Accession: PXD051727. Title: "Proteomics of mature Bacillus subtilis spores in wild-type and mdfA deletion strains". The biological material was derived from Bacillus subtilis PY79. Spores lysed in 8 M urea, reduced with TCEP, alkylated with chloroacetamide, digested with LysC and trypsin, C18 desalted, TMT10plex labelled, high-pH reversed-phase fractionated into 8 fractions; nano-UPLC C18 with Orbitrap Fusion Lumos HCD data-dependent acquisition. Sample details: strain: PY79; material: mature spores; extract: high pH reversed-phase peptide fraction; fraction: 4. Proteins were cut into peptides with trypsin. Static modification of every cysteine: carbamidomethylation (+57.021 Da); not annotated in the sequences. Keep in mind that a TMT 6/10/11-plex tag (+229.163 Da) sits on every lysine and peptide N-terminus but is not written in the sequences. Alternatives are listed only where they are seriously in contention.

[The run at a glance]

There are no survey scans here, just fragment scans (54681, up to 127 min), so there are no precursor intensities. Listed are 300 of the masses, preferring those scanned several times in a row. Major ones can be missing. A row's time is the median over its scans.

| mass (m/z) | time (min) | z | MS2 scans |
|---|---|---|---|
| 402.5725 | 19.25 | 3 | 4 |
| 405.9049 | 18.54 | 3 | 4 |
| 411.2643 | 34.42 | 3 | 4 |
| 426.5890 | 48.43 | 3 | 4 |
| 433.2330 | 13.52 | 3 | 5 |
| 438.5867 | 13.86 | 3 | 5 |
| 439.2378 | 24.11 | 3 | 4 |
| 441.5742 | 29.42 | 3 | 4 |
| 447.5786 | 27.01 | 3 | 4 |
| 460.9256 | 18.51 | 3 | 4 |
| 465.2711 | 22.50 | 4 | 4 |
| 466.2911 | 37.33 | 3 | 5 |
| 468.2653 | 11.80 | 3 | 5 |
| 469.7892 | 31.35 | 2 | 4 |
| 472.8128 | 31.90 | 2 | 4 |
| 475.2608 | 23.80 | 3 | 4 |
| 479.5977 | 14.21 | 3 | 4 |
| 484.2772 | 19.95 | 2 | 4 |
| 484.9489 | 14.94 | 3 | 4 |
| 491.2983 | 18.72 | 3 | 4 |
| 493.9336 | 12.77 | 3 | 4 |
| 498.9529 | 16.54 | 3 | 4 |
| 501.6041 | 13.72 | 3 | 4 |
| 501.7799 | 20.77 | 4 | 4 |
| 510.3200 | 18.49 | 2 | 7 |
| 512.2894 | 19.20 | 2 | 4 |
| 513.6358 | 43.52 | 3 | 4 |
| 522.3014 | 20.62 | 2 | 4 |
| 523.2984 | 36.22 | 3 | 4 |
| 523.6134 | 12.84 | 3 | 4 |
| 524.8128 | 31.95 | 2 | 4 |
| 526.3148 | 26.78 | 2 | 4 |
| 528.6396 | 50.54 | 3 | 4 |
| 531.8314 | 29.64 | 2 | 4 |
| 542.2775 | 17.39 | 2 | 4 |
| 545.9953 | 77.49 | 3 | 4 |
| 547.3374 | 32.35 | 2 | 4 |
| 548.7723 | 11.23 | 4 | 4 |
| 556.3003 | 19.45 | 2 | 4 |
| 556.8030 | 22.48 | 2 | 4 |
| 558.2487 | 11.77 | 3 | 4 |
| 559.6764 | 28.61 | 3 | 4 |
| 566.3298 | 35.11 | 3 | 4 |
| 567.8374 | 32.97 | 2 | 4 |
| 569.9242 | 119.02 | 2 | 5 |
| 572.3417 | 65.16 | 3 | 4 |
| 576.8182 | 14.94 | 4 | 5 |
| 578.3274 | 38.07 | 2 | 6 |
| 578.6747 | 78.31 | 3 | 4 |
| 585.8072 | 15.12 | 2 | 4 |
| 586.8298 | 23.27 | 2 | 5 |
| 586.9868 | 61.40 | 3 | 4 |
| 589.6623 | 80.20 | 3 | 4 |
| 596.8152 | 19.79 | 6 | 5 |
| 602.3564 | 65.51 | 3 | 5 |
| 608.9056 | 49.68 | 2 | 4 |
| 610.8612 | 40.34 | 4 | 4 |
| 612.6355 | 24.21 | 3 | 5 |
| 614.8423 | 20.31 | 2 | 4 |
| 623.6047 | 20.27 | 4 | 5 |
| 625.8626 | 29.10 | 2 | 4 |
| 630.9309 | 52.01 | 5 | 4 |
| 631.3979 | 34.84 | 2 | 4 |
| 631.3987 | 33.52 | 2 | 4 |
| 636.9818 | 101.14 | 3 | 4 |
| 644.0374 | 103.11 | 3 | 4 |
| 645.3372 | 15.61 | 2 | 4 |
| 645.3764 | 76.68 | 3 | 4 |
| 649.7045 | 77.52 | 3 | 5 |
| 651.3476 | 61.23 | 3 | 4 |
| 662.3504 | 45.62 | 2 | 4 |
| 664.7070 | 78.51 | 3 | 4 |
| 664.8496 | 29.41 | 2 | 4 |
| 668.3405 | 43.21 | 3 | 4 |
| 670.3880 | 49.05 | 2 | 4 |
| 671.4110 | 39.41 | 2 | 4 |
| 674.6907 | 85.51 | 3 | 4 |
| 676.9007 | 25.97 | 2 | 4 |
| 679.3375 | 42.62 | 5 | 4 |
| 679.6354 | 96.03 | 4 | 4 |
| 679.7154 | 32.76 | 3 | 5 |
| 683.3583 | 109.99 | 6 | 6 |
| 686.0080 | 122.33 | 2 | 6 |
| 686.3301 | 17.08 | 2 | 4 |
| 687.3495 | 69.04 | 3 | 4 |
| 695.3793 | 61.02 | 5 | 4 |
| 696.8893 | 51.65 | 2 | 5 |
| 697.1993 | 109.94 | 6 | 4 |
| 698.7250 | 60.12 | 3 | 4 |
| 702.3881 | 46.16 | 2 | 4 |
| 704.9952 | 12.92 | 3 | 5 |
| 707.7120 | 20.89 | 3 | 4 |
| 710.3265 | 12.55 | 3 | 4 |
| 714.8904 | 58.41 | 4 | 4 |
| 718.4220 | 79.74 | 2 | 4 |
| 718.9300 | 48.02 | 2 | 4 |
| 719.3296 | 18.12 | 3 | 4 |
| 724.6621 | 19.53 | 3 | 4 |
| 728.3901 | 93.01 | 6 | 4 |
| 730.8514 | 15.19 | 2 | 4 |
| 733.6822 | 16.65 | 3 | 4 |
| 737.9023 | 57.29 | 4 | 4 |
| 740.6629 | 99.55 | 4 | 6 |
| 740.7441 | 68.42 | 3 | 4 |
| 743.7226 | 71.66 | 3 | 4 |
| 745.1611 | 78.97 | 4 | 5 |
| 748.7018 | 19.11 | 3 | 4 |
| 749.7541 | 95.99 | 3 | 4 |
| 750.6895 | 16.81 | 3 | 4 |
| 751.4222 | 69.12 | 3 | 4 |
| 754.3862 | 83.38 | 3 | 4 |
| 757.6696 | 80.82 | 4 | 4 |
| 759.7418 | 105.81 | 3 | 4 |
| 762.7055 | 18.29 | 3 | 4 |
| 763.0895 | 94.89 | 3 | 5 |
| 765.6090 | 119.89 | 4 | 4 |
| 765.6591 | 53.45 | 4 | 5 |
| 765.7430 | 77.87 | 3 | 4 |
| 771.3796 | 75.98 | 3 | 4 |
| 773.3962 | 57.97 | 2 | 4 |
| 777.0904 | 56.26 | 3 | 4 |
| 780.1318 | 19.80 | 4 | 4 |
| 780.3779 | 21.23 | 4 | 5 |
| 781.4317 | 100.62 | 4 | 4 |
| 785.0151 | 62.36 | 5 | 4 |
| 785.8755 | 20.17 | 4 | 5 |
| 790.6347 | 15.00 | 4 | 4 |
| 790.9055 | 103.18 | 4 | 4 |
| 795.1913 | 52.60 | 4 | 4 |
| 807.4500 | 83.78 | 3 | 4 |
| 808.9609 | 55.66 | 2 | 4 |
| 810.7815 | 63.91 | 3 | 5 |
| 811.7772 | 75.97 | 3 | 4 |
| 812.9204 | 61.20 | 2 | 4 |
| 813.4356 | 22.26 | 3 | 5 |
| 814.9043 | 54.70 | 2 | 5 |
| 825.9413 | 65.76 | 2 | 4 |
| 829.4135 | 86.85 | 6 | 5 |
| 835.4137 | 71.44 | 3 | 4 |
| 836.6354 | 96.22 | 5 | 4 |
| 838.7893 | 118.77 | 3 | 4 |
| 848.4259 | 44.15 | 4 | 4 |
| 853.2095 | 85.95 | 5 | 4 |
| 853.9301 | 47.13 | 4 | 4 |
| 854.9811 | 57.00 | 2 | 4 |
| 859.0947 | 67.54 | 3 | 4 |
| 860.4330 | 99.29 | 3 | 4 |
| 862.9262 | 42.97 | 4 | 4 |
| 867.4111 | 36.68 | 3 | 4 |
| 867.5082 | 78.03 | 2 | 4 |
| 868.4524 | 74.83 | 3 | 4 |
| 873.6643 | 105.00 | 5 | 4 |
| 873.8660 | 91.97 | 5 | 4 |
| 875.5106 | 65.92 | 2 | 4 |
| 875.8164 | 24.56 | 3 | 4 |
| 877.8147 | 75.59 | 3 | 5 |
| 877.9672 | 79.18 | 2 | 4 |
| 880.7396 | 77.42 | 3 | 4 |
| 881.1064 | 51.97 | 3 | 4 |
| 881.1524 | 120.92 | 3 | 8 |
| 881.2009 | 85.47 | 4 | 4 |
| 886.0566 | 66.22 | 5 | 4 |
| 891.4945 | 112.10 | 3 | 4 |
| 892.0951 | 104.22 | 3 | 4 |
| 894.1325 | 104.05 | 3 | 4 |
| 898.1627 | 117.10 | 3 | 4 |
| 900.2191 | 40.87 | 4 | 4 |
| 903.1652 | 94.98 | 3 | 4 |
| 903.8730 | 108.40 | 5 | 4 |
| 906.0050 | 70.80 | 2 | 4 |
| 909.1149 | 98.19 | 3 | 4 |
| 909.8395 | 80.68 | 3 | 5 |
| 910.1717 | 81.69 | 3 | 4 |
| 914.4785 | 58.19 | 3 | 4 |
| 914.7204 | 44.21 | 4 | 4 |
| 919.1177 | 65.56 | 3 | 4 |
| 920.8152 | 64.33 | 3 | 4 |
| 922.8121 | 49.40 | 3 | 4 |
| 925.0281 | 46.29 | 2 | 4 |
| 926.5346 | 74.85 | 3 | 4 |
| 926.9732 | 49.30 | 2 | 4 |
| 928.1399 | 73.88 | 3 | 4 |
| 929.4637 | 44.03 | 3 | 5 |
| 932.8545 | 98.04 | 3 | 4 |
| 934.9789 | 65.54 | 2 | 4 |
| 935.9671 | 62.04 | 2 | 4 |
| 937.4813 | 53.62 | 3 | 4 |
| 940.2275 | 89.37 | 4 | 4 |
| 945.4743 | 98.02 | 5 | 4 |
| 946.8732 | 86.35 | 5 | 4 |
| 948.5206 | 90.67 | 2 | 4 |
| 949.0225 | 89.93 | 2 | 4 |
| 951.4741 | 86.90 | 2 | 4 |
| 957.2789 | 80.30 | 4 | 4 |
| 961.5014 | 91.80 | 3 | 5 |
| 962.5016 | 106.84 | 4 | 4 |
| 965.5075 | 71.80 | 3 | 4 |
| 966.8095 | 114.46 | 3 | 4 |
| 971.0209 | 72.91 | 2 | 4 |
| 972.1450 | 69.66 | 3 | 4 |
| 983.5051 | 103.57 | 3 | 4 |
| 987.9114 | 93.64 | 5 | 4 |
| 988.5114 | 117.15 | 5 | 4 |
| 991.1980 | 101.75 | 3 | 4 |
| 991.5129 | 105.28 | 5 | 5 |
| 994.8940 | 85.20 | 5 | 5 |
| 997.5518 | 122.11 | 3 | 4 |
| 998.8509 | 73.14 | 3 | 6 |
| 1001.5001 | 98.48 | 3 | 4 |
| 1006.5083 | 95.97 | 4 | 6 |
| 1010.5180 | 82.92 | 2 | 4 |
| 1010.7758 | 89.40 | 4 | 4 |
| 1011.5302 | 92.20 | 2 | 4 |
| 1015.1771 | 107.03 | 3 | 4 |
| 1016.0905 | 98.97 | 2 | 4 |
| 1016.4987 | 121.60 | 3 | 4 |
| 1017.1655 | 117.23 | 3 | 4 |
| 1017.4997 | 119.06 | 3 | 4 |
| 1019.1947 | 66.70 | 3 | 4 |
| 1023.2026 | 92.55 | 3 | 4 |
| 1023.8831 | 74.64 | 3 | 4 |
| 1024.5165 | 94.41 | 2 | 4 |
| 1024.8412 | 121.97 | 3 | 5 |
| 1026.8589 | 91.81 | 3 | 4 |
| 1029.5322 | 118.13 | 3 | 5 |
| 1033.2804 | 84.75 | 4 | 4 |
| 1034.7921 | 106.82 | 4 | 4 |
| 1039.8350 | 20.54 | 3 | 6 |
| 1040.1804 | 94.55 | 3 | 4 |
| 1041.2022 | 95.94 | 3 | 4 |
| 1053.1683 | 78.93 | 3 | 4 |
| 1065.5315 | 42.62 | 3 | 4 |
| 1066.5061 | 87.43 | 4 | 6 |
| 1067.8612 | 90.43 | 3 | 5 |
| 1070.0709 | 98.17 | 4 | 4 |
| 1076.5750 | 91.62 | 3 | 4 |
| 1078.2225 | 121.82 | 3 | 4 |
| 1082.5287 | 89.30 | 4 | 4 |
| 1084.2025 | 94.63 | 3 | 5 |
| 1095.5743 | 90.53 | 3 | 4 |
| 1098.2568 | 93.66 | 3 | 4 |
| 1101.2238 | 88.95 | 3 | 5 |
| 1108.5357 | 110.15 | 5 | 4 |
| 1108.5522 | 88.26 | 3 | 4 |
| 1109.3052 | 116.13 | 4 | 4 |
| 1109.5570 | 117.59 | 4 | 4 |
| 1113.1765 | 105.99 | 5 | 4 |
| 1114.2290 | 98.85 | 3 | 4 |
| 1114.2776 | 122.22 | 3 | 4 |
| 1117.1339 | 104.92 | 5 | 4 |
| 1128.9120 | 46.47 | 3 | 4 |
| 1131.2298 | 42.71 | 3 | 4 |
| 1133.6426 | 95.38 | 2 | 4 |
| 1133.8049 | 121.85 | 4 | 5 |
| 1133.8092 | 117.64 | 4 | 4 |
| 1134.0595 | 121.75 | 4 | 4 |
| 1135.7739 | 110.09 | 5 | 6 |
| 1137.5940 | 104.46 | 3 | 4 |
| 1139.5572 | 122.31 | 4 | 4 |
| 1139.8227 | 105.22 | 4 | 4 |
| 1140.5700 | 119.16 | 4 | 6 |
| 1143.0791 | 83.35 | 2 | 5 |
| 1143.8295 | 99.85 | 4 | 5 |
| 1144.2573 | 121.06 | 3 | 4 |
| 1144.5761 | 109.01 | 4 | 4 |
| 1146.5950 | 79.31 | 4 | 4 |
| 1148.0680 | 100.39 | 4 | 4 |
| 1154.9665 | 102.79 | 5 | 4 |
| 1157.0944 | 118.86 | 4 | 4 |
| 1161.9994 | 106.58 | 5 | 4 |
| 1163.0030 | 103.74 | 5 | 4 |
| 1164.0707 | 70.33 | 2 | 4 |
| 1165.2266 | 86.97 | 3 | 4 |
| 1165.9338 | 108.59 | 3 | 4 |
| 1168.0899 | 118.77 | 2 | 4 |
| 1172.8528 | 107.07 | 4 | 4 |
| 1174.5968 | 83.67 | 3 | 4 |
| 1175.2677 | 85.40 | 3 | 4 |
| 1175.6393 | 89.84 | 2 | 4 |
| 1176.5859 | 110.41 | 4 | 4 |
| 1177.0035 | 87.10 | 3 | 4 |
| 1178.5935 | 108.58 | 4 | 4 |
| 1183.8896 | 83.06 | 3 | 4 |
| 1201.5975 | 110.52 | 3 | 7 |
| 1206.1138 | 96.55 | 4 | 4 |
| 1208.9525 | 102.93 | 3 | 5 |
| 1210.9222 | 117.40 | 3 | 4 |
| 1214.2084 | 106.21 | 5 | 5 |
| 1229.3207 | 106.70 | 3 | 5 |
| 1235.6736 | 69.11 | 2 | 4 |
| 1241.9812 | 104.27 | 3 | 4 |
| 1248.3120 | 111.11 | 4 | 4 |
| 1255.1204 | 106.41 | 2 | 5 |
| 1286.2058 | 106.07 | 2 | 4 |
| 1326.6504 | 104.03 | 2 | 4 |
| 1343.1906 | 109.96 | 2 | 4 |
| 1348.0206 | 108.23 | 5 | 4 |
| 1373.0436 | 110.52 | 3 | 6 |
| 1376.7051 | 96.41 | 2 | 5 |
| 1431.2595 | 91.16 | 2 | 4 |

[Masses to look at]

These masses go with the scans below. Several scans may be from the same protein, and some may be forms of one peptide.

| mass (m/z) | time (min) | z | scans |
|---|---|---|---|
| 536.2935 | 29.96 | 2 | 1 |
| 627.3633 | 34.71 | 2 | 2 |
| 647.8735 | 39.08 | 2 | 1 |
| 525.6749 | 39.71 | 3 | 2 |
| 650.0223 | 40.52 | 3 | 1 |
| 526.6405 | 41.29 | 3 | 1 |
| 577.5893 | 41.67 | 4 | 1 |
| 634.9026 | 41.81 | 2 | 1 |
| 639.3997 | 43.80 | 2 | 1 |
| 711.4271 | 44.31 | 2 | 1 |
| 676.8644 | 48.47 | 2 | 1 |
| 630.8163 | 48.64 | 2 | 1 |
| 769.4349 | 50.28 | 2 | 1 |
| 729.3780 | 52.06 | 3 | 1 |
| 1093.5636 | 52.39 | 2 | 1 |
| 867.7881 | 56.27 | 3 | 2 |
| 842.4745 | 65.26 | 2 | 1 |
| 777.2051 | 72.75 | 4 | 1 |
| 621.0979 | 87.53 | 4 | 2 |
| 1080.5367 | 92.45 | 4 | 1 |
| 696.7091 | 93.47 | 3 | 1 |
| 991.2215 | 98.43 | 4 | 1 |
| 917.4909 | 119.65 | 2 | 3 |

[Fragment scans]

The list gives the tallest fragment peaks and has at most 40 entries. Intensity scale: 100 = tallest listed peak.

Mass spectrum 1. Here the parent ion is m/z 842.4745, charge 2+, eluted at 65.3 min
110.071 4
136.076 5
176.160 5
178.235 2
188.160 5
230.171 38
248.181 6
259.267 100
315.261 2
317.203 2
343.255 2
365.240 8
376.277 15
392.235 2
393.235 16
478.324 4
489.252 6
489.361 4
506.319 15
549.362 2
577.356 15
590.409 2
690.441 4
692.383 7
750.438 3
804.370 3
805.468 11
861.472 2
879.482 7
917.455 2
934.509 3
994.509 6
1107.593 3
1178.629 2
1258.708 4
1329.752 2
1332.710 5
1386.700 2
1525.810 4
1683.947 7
Sequence: YLALN(deam)ECTIK
How sure: 99%
From: NAD kinase 1 (ppnKA, O31612)
Fragment ions: [(136.076, "Imm-Y"), (230.171, "tag ion"), (365.240, "a1"), (376.277, "y1"), (393.235, "b1"), (478.324, "a2"), (489.361, "y2"), (506.319, "b2"), (549.362, "a3"), (577.356, "b3"), (590.409, "y3"), (690.441, "b4"), (750.438, "y4"), (805.468, "b5"), (861.472, "y5-H2O"), (879.482, "y5"), (934.509, "b6"), (994.509, "y6"), (1107.593, "y7"), (1178.629, "y8"), (1683.947, "precursor")]

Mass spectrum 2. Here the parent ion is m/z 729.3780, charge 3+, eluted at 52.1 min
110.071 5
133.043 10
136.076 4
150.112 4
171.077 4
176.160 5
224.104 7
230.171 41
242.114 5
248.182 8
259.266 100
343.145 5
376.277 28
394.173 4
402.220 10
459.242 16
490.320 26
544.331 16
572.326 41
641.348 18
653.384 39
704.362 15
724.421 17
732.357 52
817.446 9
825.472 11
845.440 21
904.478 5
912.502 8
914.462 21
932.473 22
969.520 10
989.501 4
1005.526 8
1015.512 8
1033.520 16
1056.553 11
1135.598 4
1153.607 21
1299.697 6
Sequence: GDGLCLSTPSGSTAYNK
How sure: 99%
From: NAD kinase 1 (ppnKA, O31612)
Fragment ions: [(133.043, "Imm-C(cam)"), (136.076, "Imm-Y"), (224.104, "internal-PSG-H2O"), (230.171, "tag ion"), (242.114, "internal-PSG"), (376.277, "y1"), (402.220, "b2"), (459.242, "b3"), (490.320, "y2"), (544.331, "a4"), (572.326, "b4"), (653.384, "y3"), (704.362, "a5"), (724.421, "y4"), (732.357, "b5"), (817.446, "a6"), (825.472, "y5"), (845.440, "b6"), (904.478, "a7"), (912.502, "y6"), (914.462, "b7-H2O"), (932.473, "b7"), (969.520, "y7"), (1005.526, "a8"), (1015.512, "b8-H2O"), (1033.520, "b8"), (1056.553, "y8"), (1135.598, "y9-H2O"), (1153.607, "y9")]

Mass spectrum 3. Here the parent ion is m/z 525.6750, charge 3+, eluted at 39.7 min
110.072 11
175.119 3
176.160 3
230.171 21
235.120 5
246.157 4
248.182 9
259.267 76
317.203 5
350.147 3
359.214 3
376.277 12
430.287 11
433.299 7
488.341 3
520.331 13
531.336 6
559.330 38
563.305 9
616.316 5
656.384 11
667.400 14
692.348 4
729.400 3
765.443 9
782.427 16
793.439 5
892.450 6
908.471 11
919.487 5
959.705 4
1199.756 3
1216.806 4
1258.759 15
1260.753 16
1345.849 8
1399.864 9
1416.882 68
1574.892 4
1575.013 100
Sequence: EQEILKK
How sure: 90%
From: Uncharacterized protein YwqB (ywqB, P96714)
Fragment ions: [(230.171, "tag ion"), (359.214, "b1"), (376.277, "y1"), (616.316, "b3"), (729.400, "b4"), (959.705, "y4"), (1216.806, "y6"), (1575.013, "precursor")]

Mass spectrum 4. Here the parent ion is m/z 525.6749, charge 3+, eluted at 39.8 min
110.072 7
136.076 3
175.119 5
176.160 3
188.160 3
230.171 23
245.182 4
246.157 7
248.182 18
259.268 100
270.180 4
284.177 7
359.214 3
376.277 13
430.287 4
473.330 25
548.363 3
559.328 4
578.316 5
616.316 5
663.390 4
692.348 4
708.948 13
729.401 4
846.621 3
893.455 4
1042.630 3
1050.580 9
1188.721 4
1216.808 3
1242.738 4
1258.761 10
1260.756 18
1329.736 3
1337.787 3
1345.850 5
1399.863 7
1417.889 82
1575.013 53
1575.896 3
The same precursor as scan 3 and at about the same time. The peaks in common include that scan's b1, b3, b4, y1 and y6.
Sequence: EQEILKK
How sure: 90%
From: Uncharacterized protein YwqB (ywqB, P96714)
Fragment ions: [(230.171, "tag ion"), (359.214, "b1"), (376.277, "y1"), (616.316, "b3"), (729.401, "b4"), (846.621, "y3"), (1216.808, "y6"), (1575.013, "precursor")]

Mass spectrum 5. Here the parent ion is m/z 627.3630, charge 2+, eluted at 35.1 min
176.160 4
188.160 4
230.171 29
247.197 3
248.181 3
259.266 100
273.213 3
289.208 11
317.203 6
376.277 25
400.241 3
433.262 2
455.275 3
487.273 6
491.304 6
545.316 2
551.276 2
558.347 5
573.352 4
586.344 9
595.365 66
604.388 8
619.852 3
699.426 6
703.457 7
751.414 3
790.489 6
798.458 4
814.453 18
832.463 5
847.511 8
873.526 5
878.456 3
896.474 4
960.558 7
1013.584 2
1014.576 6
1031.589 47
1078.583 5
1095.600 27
Sequence: SM(ox)SVLDK
How sure: 99%
From: Uncharacterized protein YvnB (yvnB, O34986)
Fragment ions: [(230.171, "tag ion"), (289.208, "a1"), (317.203, "b1"), (376.277, "y1"), (400.241, "b2-CH4SO"), (487.273, "b3-CH4SO"), (491.304, "y2"), (551.276, "b3"), (586.344, "b4-CH4SO"), (595.365, "precursor-CH4SO++"), (604.388, "y3"), (699.426, "b5-CH4SO"), (703.457, "y4"), (790.489, "y5"), (814.453, "b6-CH4SO"), (873.526, "y6-CH4SO"), (878.456, "b6")]

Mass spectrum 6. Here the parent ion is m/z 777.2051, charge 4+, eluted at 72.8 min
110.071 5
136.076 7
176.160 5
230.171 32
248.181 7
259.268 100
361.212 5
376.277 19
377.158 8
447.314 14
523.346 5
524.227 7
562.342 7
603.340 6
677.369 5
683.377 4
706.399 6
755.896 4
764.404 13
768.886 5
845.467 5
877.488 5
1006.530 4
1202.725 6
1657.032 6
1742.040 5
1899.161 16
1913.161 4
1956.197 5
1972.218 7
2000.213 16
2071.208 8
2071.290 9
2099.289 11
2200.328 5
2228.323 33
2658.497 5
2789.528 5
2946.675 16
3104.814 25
Sequence: unidentified

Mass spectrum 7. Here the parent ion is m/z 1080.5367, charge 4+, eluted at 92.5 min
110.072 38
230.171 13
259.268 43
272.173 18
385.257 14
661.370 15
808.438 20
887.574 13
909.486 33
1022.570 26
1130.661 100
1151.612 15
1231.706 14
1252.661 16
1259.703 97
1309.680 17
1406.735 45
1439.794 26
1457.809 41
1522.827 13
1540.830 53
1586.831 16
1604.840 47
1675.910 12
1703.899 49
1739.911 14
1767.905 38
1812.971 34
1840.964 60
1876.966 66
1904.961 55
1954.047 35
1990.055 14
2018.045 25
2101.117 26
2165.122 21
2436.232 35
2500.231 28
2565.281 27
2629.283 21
Sequence: KSVNQDEPTM(ox)YHLFYGDEVANPGTELTFFEIPR
How sure: 99%
From: Putative ring-cleaving dioxygenase MhqA (mhqA, O34689)
Fragment ions: [(110.072, "Imm-H"), (230.171, "tag ion"), (272.173, "y2"), (385.257, "y3"), (661.370, "y5"), (808.438, "y6"), (887.574, "b4"), (909.486, "y7"), (1022.570, "y8"), (1130.661, "b6"), (1151.612, "y9"), (1231.706, "a7"), (1252.661, "y10"), (1259.703, "b7"), (1309.680, "y11"), (1406.735, "y12"), (1439.794, "b9-H2O"), (1457.809, "b9"), (1586.831, "b10-H2O"), (1604.840, "b10"), (1703.899, "b11-CH4SO"), (1739.911, "a11"), (1767.905, "b11"), (1840.964, "b12-CH4SO"), (1876.966, "a12"), (1904.961, "b12"), (1954.047, "b13-CH4SO"), (1990.055, "a13"), (2018.045, "b13"), (2101.117, "b14-CH4SO"), (2165.122, "b14"), (2436.232, "b17-CH4SO"), (2500.231, "b17"), (2565.281, "b18-CH4SO"), (2629.283, "b18")]

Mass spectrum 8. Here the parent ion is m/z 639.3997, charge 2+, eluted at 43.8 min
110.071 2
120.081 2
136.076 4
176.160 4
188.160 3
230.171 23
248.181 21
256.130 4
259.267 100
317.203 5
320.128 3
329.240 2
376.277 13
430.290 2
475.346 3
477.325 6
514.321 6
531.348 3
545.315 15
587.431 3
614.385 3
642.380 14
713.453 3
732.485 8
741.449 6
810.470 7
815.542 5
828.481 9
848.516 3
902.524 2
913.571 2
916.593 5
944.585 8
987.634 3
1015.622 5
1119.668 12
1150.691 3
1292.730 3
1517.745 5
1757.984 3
Sequence: none found

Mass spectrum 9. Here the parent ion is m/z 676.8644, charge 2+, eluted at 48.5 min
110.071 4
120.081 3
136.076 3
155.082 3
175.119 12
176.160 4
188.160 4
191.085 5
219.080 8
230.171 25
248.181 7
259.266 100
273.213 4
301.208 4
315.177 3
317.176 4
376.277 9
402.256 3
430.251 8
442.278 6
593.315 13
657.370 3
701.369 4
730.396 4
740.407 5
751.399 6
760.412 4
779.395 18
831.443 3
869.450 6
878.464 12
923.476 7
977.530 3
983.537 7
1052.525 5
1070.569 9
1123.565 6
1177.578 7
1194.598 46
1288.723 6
Sequence: AEYWVVNSR
How sure: 99%
From: Teichoic acid poly(glycerol phosphate) polymerase (tagF, P13485)
Fragment ions: [(136.076, "Imm-Y"), (175.119, "y1"), (230.171, "tag ion"), (273.213, "a1"), (301.208, "b1"), (402.256, "a2"), (430.251, "b2"), (593.315, "b3"), (751.399, "a4"), (760.412, "y6"), (779.395, "b4"), (878.464, "b5"), (923.476, "y7"), (977.530, "b6"), (1052.525, "y8")]

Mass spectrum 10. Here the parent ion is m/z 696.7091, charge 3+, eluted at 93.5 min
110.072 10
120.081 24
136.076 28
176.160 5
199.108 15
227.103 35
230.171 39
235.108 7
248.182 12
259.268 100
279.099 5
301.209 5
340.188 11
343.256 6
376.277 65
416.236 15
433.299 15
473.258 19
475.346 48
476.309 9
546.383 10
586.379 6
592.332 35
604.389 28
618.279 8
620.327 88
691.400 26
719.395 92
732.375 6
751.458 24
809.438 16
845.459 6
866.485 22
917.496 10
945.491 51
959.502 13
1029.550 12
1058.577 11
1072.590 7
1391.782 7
Sequence: ADGFVPELYDFEVK via the M+1 peak
How sure: 99%
From: Teichoic acid poly(glycerol phosphate) polymerase (tagF, P13485)
Fragment ions: [(120.081, "Imm-F"), (136.076, "Imm-Y"), (199.108, "internal-PE-CO"), (227.103, "internal-PE"), (230.171, "tag ion"), (279.099, "internal-YD"), (301.209, "b1"), (340.188, "internal-PEL"), (376.277, "y1"), (416.236, "b2"), (473.258, "b3"), (475.346, "y2"), (586.379, "y3-H2O"), (592.332, "a4"), (604.389, "y3"), (618.279, "internal-PELYD"), (620.327, "b4"), (691.400, "a5"), (719.395, "b5"), (751.458, "y4"), (866.485, "y5"), (917.496, "a7"), (945.491, "b7"), (1029.550, "y6"), (1058.577, "b8")]

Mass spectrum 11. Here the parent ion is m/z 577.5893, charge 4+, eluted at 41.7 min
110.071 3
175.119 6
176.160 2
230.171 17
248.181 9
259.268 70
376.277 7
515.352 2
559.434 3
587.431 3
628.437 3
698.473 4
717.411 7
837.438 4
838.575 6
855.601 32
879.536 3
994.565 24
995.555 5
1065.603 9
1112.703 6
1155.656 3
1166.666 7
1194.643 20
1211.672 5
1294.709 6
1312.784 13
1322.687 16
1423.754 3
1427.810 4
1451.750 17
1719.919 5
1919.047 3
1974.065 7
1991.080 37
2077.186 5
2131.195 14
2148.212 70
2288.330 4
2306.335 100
Sequence: KYEDAEQEPLLKR via the M+1 peak
How sure: 99%
From: Teichoic acid poly(glycerol phosphate) polymerase (tagF, P13485)
Fragment ions: [(175.119, "y1"), (230.171, "tag ion"), (515.352, "y2-NH3"), (559.434, "a1"), (587.431, "b1"), (628.437, "y3-NH3"), (838.575, "y5-NH3"), (855.601, "y5"), (879.536, "b3"), (994.565, "b4"), (1065.603, "b5"), (1112.703, "y7"), (1194.643, "b6"), (1312.784, "y9"), (1423.754, "a8"), (1427.810, "y10"), (1451.750, "b8"), (1719.919, "y12"), (2306.335, "precursor")]

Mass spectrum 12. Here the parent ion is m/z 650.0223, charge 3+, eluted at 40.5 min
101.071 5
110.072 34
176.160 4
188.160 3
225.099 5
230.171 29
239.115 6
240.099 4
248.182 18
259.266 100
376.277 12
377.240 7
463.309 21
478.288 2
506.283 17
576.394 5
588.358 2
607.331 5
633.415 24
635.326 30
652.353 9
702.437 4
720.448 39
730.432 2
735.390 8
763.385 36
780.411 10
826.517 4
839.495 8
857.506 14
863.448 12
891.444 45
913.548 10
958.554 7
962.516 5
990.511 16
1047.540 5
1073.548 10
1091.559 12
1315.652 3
Sequence: FEEQQVTHSGISK
How sure: 99%
From: Putative ring-cleaving dioxygenase MhqA (mhqA, O34689)
Fragment ions: [(101.071, "Imm-Q"), (110.072, "Imm-H"), (225.099, "internal-HS"), (230.171, "tag ion"), (239.115, "internal-TH"), (376.277, "y1"), (377.240, "b1"), (463.309, "y2"), (478.288, "a2"), (506.283, "b2"), (576.394, "y3"), (607.331, "a3"), (633.415, "y4"), (635.326, "b3"), (702.437, "y5-H2O"), (720.448, "y5"), (735.390, "a4"), (763.385, "b4"), (839.495, "y6-H2O"), (857.506, "y6"), (863.448, "a5"), (891.444, "b5"), (958.554, "y7"), (962.516, "a6"), (990.511, "b6"), (1073.548, "b7-H2O"), (1091.559, "b7"), (1315.652, "b9")]

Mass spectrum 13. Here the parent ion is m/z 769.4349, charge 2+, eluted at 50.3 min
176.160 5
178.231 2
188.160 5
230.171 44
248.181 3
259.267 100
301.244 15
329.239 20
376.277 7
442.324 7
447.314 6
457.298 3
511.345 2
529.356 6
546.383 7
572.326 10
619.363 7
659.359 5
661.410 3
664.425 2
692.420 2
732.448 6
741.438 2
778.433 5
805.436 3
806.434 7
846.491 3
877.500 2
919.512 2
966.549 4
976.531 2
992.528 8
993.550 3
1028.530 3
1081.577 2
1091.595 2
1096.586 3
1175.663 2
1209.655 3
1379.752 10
Sequence: VQDSFIGKGE
How sure: 99%
From: NAD kinase 1 (ppnKA, O31612)
Fragment ions: [(230.171, "tag ion"), (301.244, "a1"), (329.239, "b1"), (457.298, "b2"), (572.326, "b3"), (619.363, "y4"), (659.359, "b4"), (732.448, "y5"), (778.433, "a5"), (806.434, "b5"), (919.512, "b6"), (966.549, "y7"), (976.531, "b7"), (1081.577, "y8")]

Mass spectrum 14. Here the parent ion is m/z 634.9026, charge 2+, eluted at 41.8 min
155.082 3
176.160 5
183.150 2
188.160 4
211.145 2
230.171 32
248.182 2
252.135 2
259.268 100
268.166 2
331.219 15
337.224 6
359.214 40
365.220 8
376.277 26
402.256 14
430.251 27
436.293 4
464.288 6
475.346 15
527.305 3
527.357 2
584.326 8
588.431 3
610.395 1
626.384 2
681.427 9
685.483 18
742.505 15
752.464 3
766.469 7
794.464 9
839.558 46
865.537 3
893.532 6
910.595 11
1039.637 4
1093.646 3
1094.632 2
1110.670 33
Sequence: EAPGPLVK
How sure: 99%
From: Teichoic acid poly(glycerol phosphate) polymerase (tagF, P13485)
Fragment ions: [(155.082, "internal-PG"), (183.150, "internal-PL-CO"), (211.145, "internal-PL"), (230.171, "tag ion"), (252.135, "internal-PGP"), (268.166, "internal-GPL"), (331.219, "a1"), (359.214, "b1"), (365.220, "internal-PGPL"), (376.277, "y1"), (402.256, "a2"), (430.251, "b2"), (464.288, "internal-PGPLV"), (475.346, "y2"), (527.305, "b3"), (584.326, "b4"), (588.431, "y3"), (685.483, "y4"), (742.505, "y5"), (766.469, "a6"), (794.464, "b6"), (839.558, "y6"), (865.537, "a7"), (893.532, "b7"), (910.595, "y7")]

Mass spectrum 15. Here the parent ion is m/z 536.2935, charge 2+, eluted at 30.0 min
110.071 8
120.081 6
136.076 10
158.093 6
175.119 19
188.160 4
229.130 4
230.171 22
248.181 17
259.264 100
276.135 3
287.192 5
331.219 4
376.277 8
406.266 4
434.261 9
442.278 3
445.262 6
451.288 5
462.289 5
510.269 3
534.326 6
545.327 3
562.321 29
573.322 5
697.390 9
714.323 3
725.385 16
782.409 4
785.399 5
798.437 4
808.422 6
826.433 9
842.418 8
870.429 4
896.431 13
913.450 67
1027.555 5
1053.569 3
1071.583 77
Sequence: GFQYTAR
How sure: 99%
From: Uncharacterized protein YvnB (yvnB, O34986)
Fragment ions: [(120.081, "Imm-F"), (136.076, "Imm-Y"), (158.093, "y1-NH3"), (175.119, "y1"), (229.130, "y2-NH3"), (230.171, "tag ion"), (287.192, "b1"), (406.266, "a2"), (434.261, "b2"), (510.269, "y4"), (534.326, "a3"), (562.321, "b3"), (697.390, "a4"), (725.385, "b4"), (785.399, "y6"), (798.437, "a5"), (808.422, "b5-H2O"), (826.433, "b5"), (1071.583, "precursor")]

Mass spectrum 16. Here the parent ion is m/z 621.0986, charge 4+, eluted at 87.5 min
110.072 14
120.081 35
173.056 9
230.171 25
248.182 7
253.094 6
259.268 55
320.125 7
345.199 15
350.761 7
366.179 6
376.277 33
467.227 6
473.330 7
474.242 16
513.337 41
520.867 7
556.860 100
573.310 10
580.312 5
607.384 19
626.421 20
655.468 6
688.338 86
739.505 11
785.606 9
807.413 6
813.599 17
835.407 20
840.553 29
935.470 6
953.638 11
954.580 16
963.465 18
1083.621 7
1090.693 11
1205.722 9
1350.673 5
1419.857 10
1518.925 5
Sequence: N(deam)EVDFQVTIDHLTLLHK
How sure: 99%
From: NAD kinase 1 (ppnKA, O31612)
Fragment ions: [(110.072, "Imm-H"), (120.081, "Imm-F"), (230.171, "tag ion"), (253.094, "internal-DH"), (345.199, "b1"), (366.179, "internal-IDH"), (376.277, "y1"), (467.227, "internal-TIDH"), (474.242, "b2"), (513.337, "y2"), (573.310, "b3"), (626.421, "y3"), (688.338, "b4"), (739.505, "y4"), (807.413, "a5"), (835.407, "b5"), (840.553, "y5"), (935.470, "a6"), (953.638, "y6"), (963.465, "b6"), (1090.693, "y7"), (1205.722, "y8"), (1419.857, "y10"), (1518.925, "y11")]

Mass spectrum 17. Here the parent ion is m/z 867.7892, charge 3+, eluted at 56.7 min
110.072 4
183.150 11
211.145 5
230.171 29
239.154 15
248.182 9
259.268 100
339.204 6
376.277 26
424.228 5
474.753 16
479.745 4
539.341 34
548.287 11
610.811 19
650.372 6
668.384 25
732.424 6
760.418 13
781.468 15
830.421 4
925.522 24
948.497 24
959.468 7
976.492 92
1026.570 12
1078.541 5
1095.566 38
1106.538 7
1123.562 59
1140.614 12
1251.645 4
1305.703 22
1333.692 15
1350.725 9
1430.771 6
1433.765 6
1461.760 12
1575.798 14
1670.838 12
Sequence: RSGTESEFPLQNTGSLEYK
How sure: 99%
From: Teichoic acid poly(glycerol phosphate) polymerase (tagF, P13485)
Fragment ions: [(183.150, "internal-PL-CO"), (211.145, "internal-PL"), (230.171, "tag ion"), (339.204, "internal-PLQ"), (376.277, "y1"), (424.228, "b6++"), (479.745, "b7-H2O++"), (539.341, "y2"), (610.811, "b9++"), (650.372, "y3-H2O"), (668.384, "y3"), (732.424, "a5"), (760.418, "b5"), (781.468, "y4"), (830.421, "b6-NH3"), (925.522, "y6"), (948.497, "a7"), (959.468, "b7-NH3"), (976.492, "b7"), (1026.570, "y7"), (1095.566, "a8"), (1106.538, "b8-NH3"), (1123.562, "b8"), (1140.614, "y8"), (1251.645, "y9-NH3"), (1305.703, "a10"), (1333.692, "b10"), (1433.765, "a11"), (1461.760, "b11"), (1575.798, "b12")]

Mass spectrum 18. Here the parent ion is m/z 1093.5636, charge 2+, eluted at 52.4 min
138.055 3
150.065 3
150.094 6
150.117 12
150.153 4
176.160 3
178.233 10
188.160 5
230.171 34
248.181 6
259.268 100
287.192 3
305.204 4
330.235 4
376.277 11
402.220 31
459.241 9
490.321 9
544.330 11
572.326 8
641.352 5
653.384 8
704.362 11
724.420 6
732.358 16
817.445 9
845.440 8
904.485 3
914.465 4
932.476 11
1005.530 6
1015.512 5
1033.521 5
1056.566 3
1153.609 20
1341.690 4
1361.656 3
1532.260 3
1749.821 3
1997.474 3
Same neutral mass as scan 2, in a different charge state and at about the same time. The peaks in common include that scan's b6, b7, b8, y1, y2, y3, y4 and y9.
Sequence: GDGLCLSTPSGSTAYNK
How sure: 99%
From: NAD kinase 1 (ppnKA, O31612)
Fragment ions: [(230.171, "tag ion"), (287.192, "b1"), (376.277, "y1"), (402.220, "b2"), (459.241, "b3"), (490.321, "y2"), (544.330, "a4"), (572.326, "b4"), (653.384, "y3"), (704.362, "a5"), (724.420, "y4"), (732.358, "b5"), (817.445, "a6"), (845.440, "b6"), (904.485, "a7"), (914.465, "b7-H2O"), (932.476, "b7"), (1005.530, "a8"), (1015.512, "b8-H2O"), (1033.521, "b8"), (1153.609, "y9"), (1341.690, "y11"), (1361.656, "b12")]

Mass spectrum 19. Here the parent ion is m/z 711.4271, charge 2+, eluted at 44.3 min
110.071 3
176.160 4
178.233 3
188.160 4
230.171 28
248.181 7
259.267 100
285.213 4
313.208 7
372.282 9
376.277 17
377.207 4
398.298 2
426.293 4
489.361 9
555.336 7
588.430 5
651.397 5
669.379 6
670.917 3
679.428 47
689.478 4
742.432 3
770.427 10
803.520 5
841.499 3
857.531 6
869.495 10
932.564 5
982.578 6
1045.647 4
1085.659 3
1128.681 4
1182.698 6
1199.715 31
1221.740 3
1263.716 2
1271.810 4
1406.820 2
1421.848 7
Sequence: M(ox)IENTVIK
How sure: 90%
From: Teichoic acid poly(glycerol phosphate) polymerase (tagF, P13485)
Fragment ions: [(230.171, "tag ion"), (376.277, "y1"), (377.207, "b1"), (426.293, "b2-CH4SO"), (489.361, "y2"), (555.336, "b3-CH4SO"), (588.430, "y3"), (669.379, "b4-CH4SO"), (679.428, "precursor-CH4SO++"), (689.478, "y4"), (770.427, "b5-CH4SO"), (803.520, "y5"), (869.495, "b6-CH4SO"), (932.564, "y6"), (982.578, "b7-CH4SO"), (1045.647, "y7"), (1421.848, "precursor")]

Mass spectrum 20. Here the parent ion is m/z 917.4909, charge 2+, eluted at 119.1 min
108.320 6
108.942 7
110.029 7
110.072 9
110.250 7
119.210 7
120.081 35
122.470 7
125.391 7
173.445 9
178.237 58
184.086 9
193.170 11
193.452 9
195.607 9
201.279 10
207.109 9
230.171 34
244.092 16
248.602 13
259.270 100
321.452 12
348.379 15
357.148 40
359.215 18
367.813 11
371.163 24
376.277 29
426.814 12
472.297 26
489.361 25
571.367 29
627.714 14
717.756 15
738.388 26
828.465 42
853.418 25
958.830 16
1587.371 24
Sequence: no reliable match

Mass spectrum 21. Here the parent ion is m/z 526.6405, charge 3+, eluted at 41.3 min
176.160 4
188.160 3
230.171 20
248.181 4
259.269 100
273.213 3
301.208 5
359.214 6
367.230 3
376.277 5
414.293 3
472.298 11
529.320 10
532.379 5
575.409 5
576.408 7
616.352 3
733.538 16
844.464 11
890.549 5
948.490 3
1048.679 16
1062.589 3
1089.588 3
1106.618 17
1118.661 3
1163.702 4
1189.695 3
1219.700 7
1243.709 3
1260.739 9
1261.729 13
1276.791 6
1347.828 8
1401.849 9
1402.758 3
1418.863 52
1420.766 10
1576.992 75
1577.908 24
Sequence: EIPFSNEKR
How sure: 90%
From: Teichoic acid poly(glycerol phosphate) polymerase (tagF, P13485)
Fragment ions: [(230.171, "tag ion"), (359.214, "b1"), (472.298, "b2"), (532.379, "y2"), (1089.588, "y7-NH3"), (1106.618, "y7"), (1219.700, "y8"), (1577.908, "precursor")]

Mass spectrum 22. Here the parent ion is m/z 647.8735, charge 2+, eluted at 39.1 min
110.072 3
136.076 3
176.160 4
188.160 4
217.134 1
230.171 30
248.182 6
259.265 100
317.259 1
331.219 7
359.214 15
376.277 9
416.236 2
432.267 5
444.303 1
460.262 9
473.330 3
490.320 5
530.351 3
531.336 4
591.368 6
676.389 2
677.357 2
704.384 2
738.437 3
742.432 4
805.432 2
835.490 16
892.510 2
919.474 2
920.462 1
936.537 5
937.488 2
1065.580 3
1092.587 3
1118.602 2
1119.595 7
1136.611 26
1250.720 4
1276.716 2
Sequence: ETPFTNK
How sure: 99%
From: Uncharacterized protein YvnB (yvnB, O34986)
Fragment ions: [(230.171, "tag ion"), (331.219, "a1"), (359.214, "b1"), (376.277, "y1"), (432.267, "a2"), (460.262, "b2"), (490.320, "y2"), (591.368, "y3"), (676.389, "a4"), (704.384, "b4"), (738.437, "y4"), (805.432, "b5"), (835.490, "y5"), (919.474, "b6"), (936.537, "y6")]

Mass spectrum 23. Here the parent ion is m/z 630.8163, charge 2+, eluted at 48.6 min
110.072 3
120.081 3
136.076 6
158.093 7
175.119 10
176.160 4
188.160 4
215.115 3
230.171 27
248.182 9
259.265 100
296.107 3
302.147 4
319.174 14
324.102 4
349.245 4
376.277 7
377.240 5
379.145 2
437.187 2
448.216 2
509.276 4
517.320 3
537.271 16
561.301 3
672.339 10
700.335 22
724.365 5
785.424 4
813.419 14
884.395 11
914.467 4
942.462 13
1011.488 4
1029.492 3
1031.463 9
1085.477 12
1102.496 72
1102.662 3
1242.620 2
Sequence: FCYLESGR
How sure: 99%
From: Teichoic acid poly(glycerol phosphate) polymerase (tagF, P13485)
Fragment ions: [(120.081, "Imm-F"), (136.076, "Imm-Y"), (158.093, "y1-NH3"), (175.119, "y1"), (215.115, "y2-NH3"), (230.171, "tag ion"), (302.147, "y3-NH3"), (319.174, "y3"), (349.245, "a1"), (377.240, "b1"), (437.187, "internal-CYL"), (448.216, "y4"), (509.276, "a2"), (537.271, "b2"), (561.301, "y5"), (672.339, "a3"), (700.335, "b3"), (724.365, "y6"), (785.424, "a4"), (813.419, "b4"), (884.395, "y7"), (914.467, "a5"), (942.462, "b5"), (1011.488, "b6-H2O"), (1029.492, "b6")]

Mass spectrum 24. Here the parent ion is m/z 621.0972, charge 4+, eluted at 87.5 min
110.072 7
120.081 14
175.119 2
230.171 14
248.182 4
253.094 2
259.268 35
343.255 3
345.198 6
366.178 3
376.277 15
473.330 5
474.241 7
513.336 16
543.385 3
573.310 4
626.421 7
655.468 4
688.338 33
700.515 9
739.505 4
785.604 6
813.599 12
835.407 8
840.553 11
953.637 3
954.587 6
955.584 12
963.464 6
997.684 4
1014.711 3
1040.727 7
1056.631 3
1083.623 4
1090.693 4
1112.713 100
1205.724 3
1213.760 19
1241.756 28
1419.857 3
Same precursor as scan 16 and at about the same time. Recurring here: scan 16's y2, y3, y4, y5, y6, y7, y8 and y10.
Sequence: N(deam)EVDFQVTIDHLTLLHK
How sure: 99%
From: NAD kinase 1 (ppnKA, O31612)
Fragment ions: [(110.072, "Imm-H"), (120.081, "Imm-F"), (230.171, "tag ion"), (345.198, "b1"), (366.178, "internal-IDH"), (376.277, "y1"), (474.241, "b2"), (513.336, "y2"), (573.310, "b3"), (626.421, "y3"), (688.338, "b4"), (739.505, "y4"), (835.407, "b5"), (840.553, "y5"), (953.637, "y6"), (963.464, "b6"), (1090.693, "y7"), (1205.724, "y8"), (1419.857, "y10")]

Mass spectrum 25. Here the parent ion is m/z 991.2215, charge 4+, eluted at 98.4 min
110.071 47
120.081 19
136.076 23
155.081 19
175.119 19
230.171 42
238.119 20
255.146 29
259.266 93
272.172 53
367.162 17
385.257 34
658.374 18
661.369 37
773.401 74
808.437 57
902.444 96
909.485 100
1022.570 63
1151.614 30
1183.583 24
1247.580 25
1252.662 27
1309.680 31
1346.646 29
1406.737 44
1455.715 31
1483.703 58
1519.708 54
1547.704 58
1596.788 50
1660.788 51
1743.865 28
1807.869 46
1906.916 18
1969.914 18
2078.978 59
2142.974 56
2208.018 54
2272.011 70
Compared with scan 7, this peptide measures about 357.26 Da lighter. The peaks in common include scan 7's y5, y6, y7, y8, y9, y10, y11 and y12. Moved by the same mass: scan 7's b6 to 773.401 (b5 here), b7 to 902.444 (b6 here), b10 to 1247.580 (b9 here), b12 to 1547.704 (b11 here), b13 to 1660.788 (b12 here).
Sequence: SVNQDEPTM(ox)YHLFYGDEVANPGTELTFFEIPR
How sure: 99%
From: Putative ring-cleaving dioxygenase MhqA (mhqA, O34689)
Fragment ions: [(110.071, "Imm-H"), (120.081, "Imm-F"), (136.076, "Imm-Y"), (155.081, "internal-PG"), (175.119, "y1"), (230.171, "tag ion"), (255.146, "y2-NH3"), (272.172, "y2"), (385.257, "y3"), (658.374, "b4"), (661.369, "y5"), (773.401, "b5"), (808.437, "y6"), (902.444, "b6"), (909.485, "y7"), (1022.570, "y8"), (1151.614, "y9"), (1183.583, "b9-CH4SO"), (1247.580, "b9"), (1252.662, "y10"), (1309.680, "y11"), (1346.646, "b10-CH4SO"), (1406.737, "y12"), (1483.703, "b11-CH4SO"), (1519.708, "a11"), (1547.704, "b11"), (1596.788, "b12-CH4SO"), (1660.788, "b12"), (1743.865, "b13-CH4SO"), (1807.869, "b13"), (1906.916, "b14-CH4SO"), (2078.978, "b16-CH4SO"), (2142.974, "b16"), (2208.018, "b17-CH4SO"), (2272.011, "b17")]

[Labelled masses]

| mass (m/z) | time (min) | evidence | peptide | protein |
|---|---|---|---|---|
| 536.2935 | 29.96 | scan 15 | GFQYTAR | yvnB |
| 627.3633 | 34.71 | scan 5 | SM(ox)SVLDK | yvnB |
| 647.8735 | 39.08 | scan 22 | ETPFTNK | yvnB |
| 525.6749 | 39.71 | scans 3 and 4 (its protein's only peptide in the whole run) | EQEILKK | ywqB (rests on one peptide) |
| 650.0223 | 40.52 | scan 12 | FEEQQVTHSGISK | mhqA |
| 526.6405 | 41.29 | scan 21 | EIPFSNEKR | tagF |
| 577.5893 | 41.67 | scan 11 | KYEDAEQEPLLKR via the M+1 peak | tagF |
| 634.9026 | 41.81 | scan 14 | EAPGPLVK | tagF |
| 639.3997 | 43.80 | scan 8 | unknown | - |
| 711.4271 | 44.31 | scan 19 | M(ox)IENTVIK | tagF |
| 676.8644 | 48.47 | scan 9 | AEYWVVNSR | tagF |
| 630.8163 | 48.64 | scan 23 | FCYLESGR | tagF |
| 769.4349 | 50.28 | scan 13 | VQDSFIGKGE | ppnKA |
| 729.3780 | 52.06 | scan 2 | GDGLCLSTPSGSTAYNK | ppnKA |
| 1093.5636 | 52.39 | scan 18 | GDGLCLSTPSGSTAYNK | ppnKA |
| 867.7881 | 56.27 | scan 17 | RSGTESEFPLQNTGSLEYK | tagF |
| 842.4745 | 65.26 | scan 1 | YLALN(deam)ECTIK | ppnKA |
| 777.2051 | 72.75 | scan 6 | unknown | - |
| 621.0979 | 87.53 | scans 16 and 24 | N(deam)EVDFQVTIDHLTLLHK | ppnKA |
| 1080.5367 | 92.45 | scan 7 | KSVNQDEPTM(ox)YHLFYGDEVANPGTELTFFEIPR | mhqA |
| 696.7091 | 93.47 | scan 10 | ADGFVPELYDFEVK via the M+1 peak | tagF |
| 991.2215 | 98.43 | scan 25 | SVNQDEPTM(ox)YHLFYGDEVANPGTELTFFEIPR | mhqA |
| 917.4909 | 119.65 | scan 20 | unknown | - |

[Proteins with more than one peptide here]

- Scans 1, 2, 13, 16, 18 and 24: 4 peptides of NAD kinase 1 (ppnKA, O31612). These scans cover residues 118-127, 149-165, 213-229 and 257-266 of its 266 residues.
- Scans 5, 15 and 22: 3 peptides of Uncharacterized protein YvnB (yvnB, O34986). These scans cover residues 773-779, 802-808 and 980-986 of its 1289 residues.
- Scans 7, 12 and 25: 3 peptides of Putative ring-cleaving dioxygenase MhqA (mhqA, O34689). These scans cover residues 34-66 and 97-109 of its 316 residues.
- Scans 9, 10, 11, 14, 17, 19, 21 and 23: 8 peptides of Teichoic acid poly(glycerol phosphate) polymerase (tagF, P13485). These scans cover residues 26-33, 72-90, 117-129, 236-249, 254-262, 448-456, 689-696 and 726-733 of its 746 residues.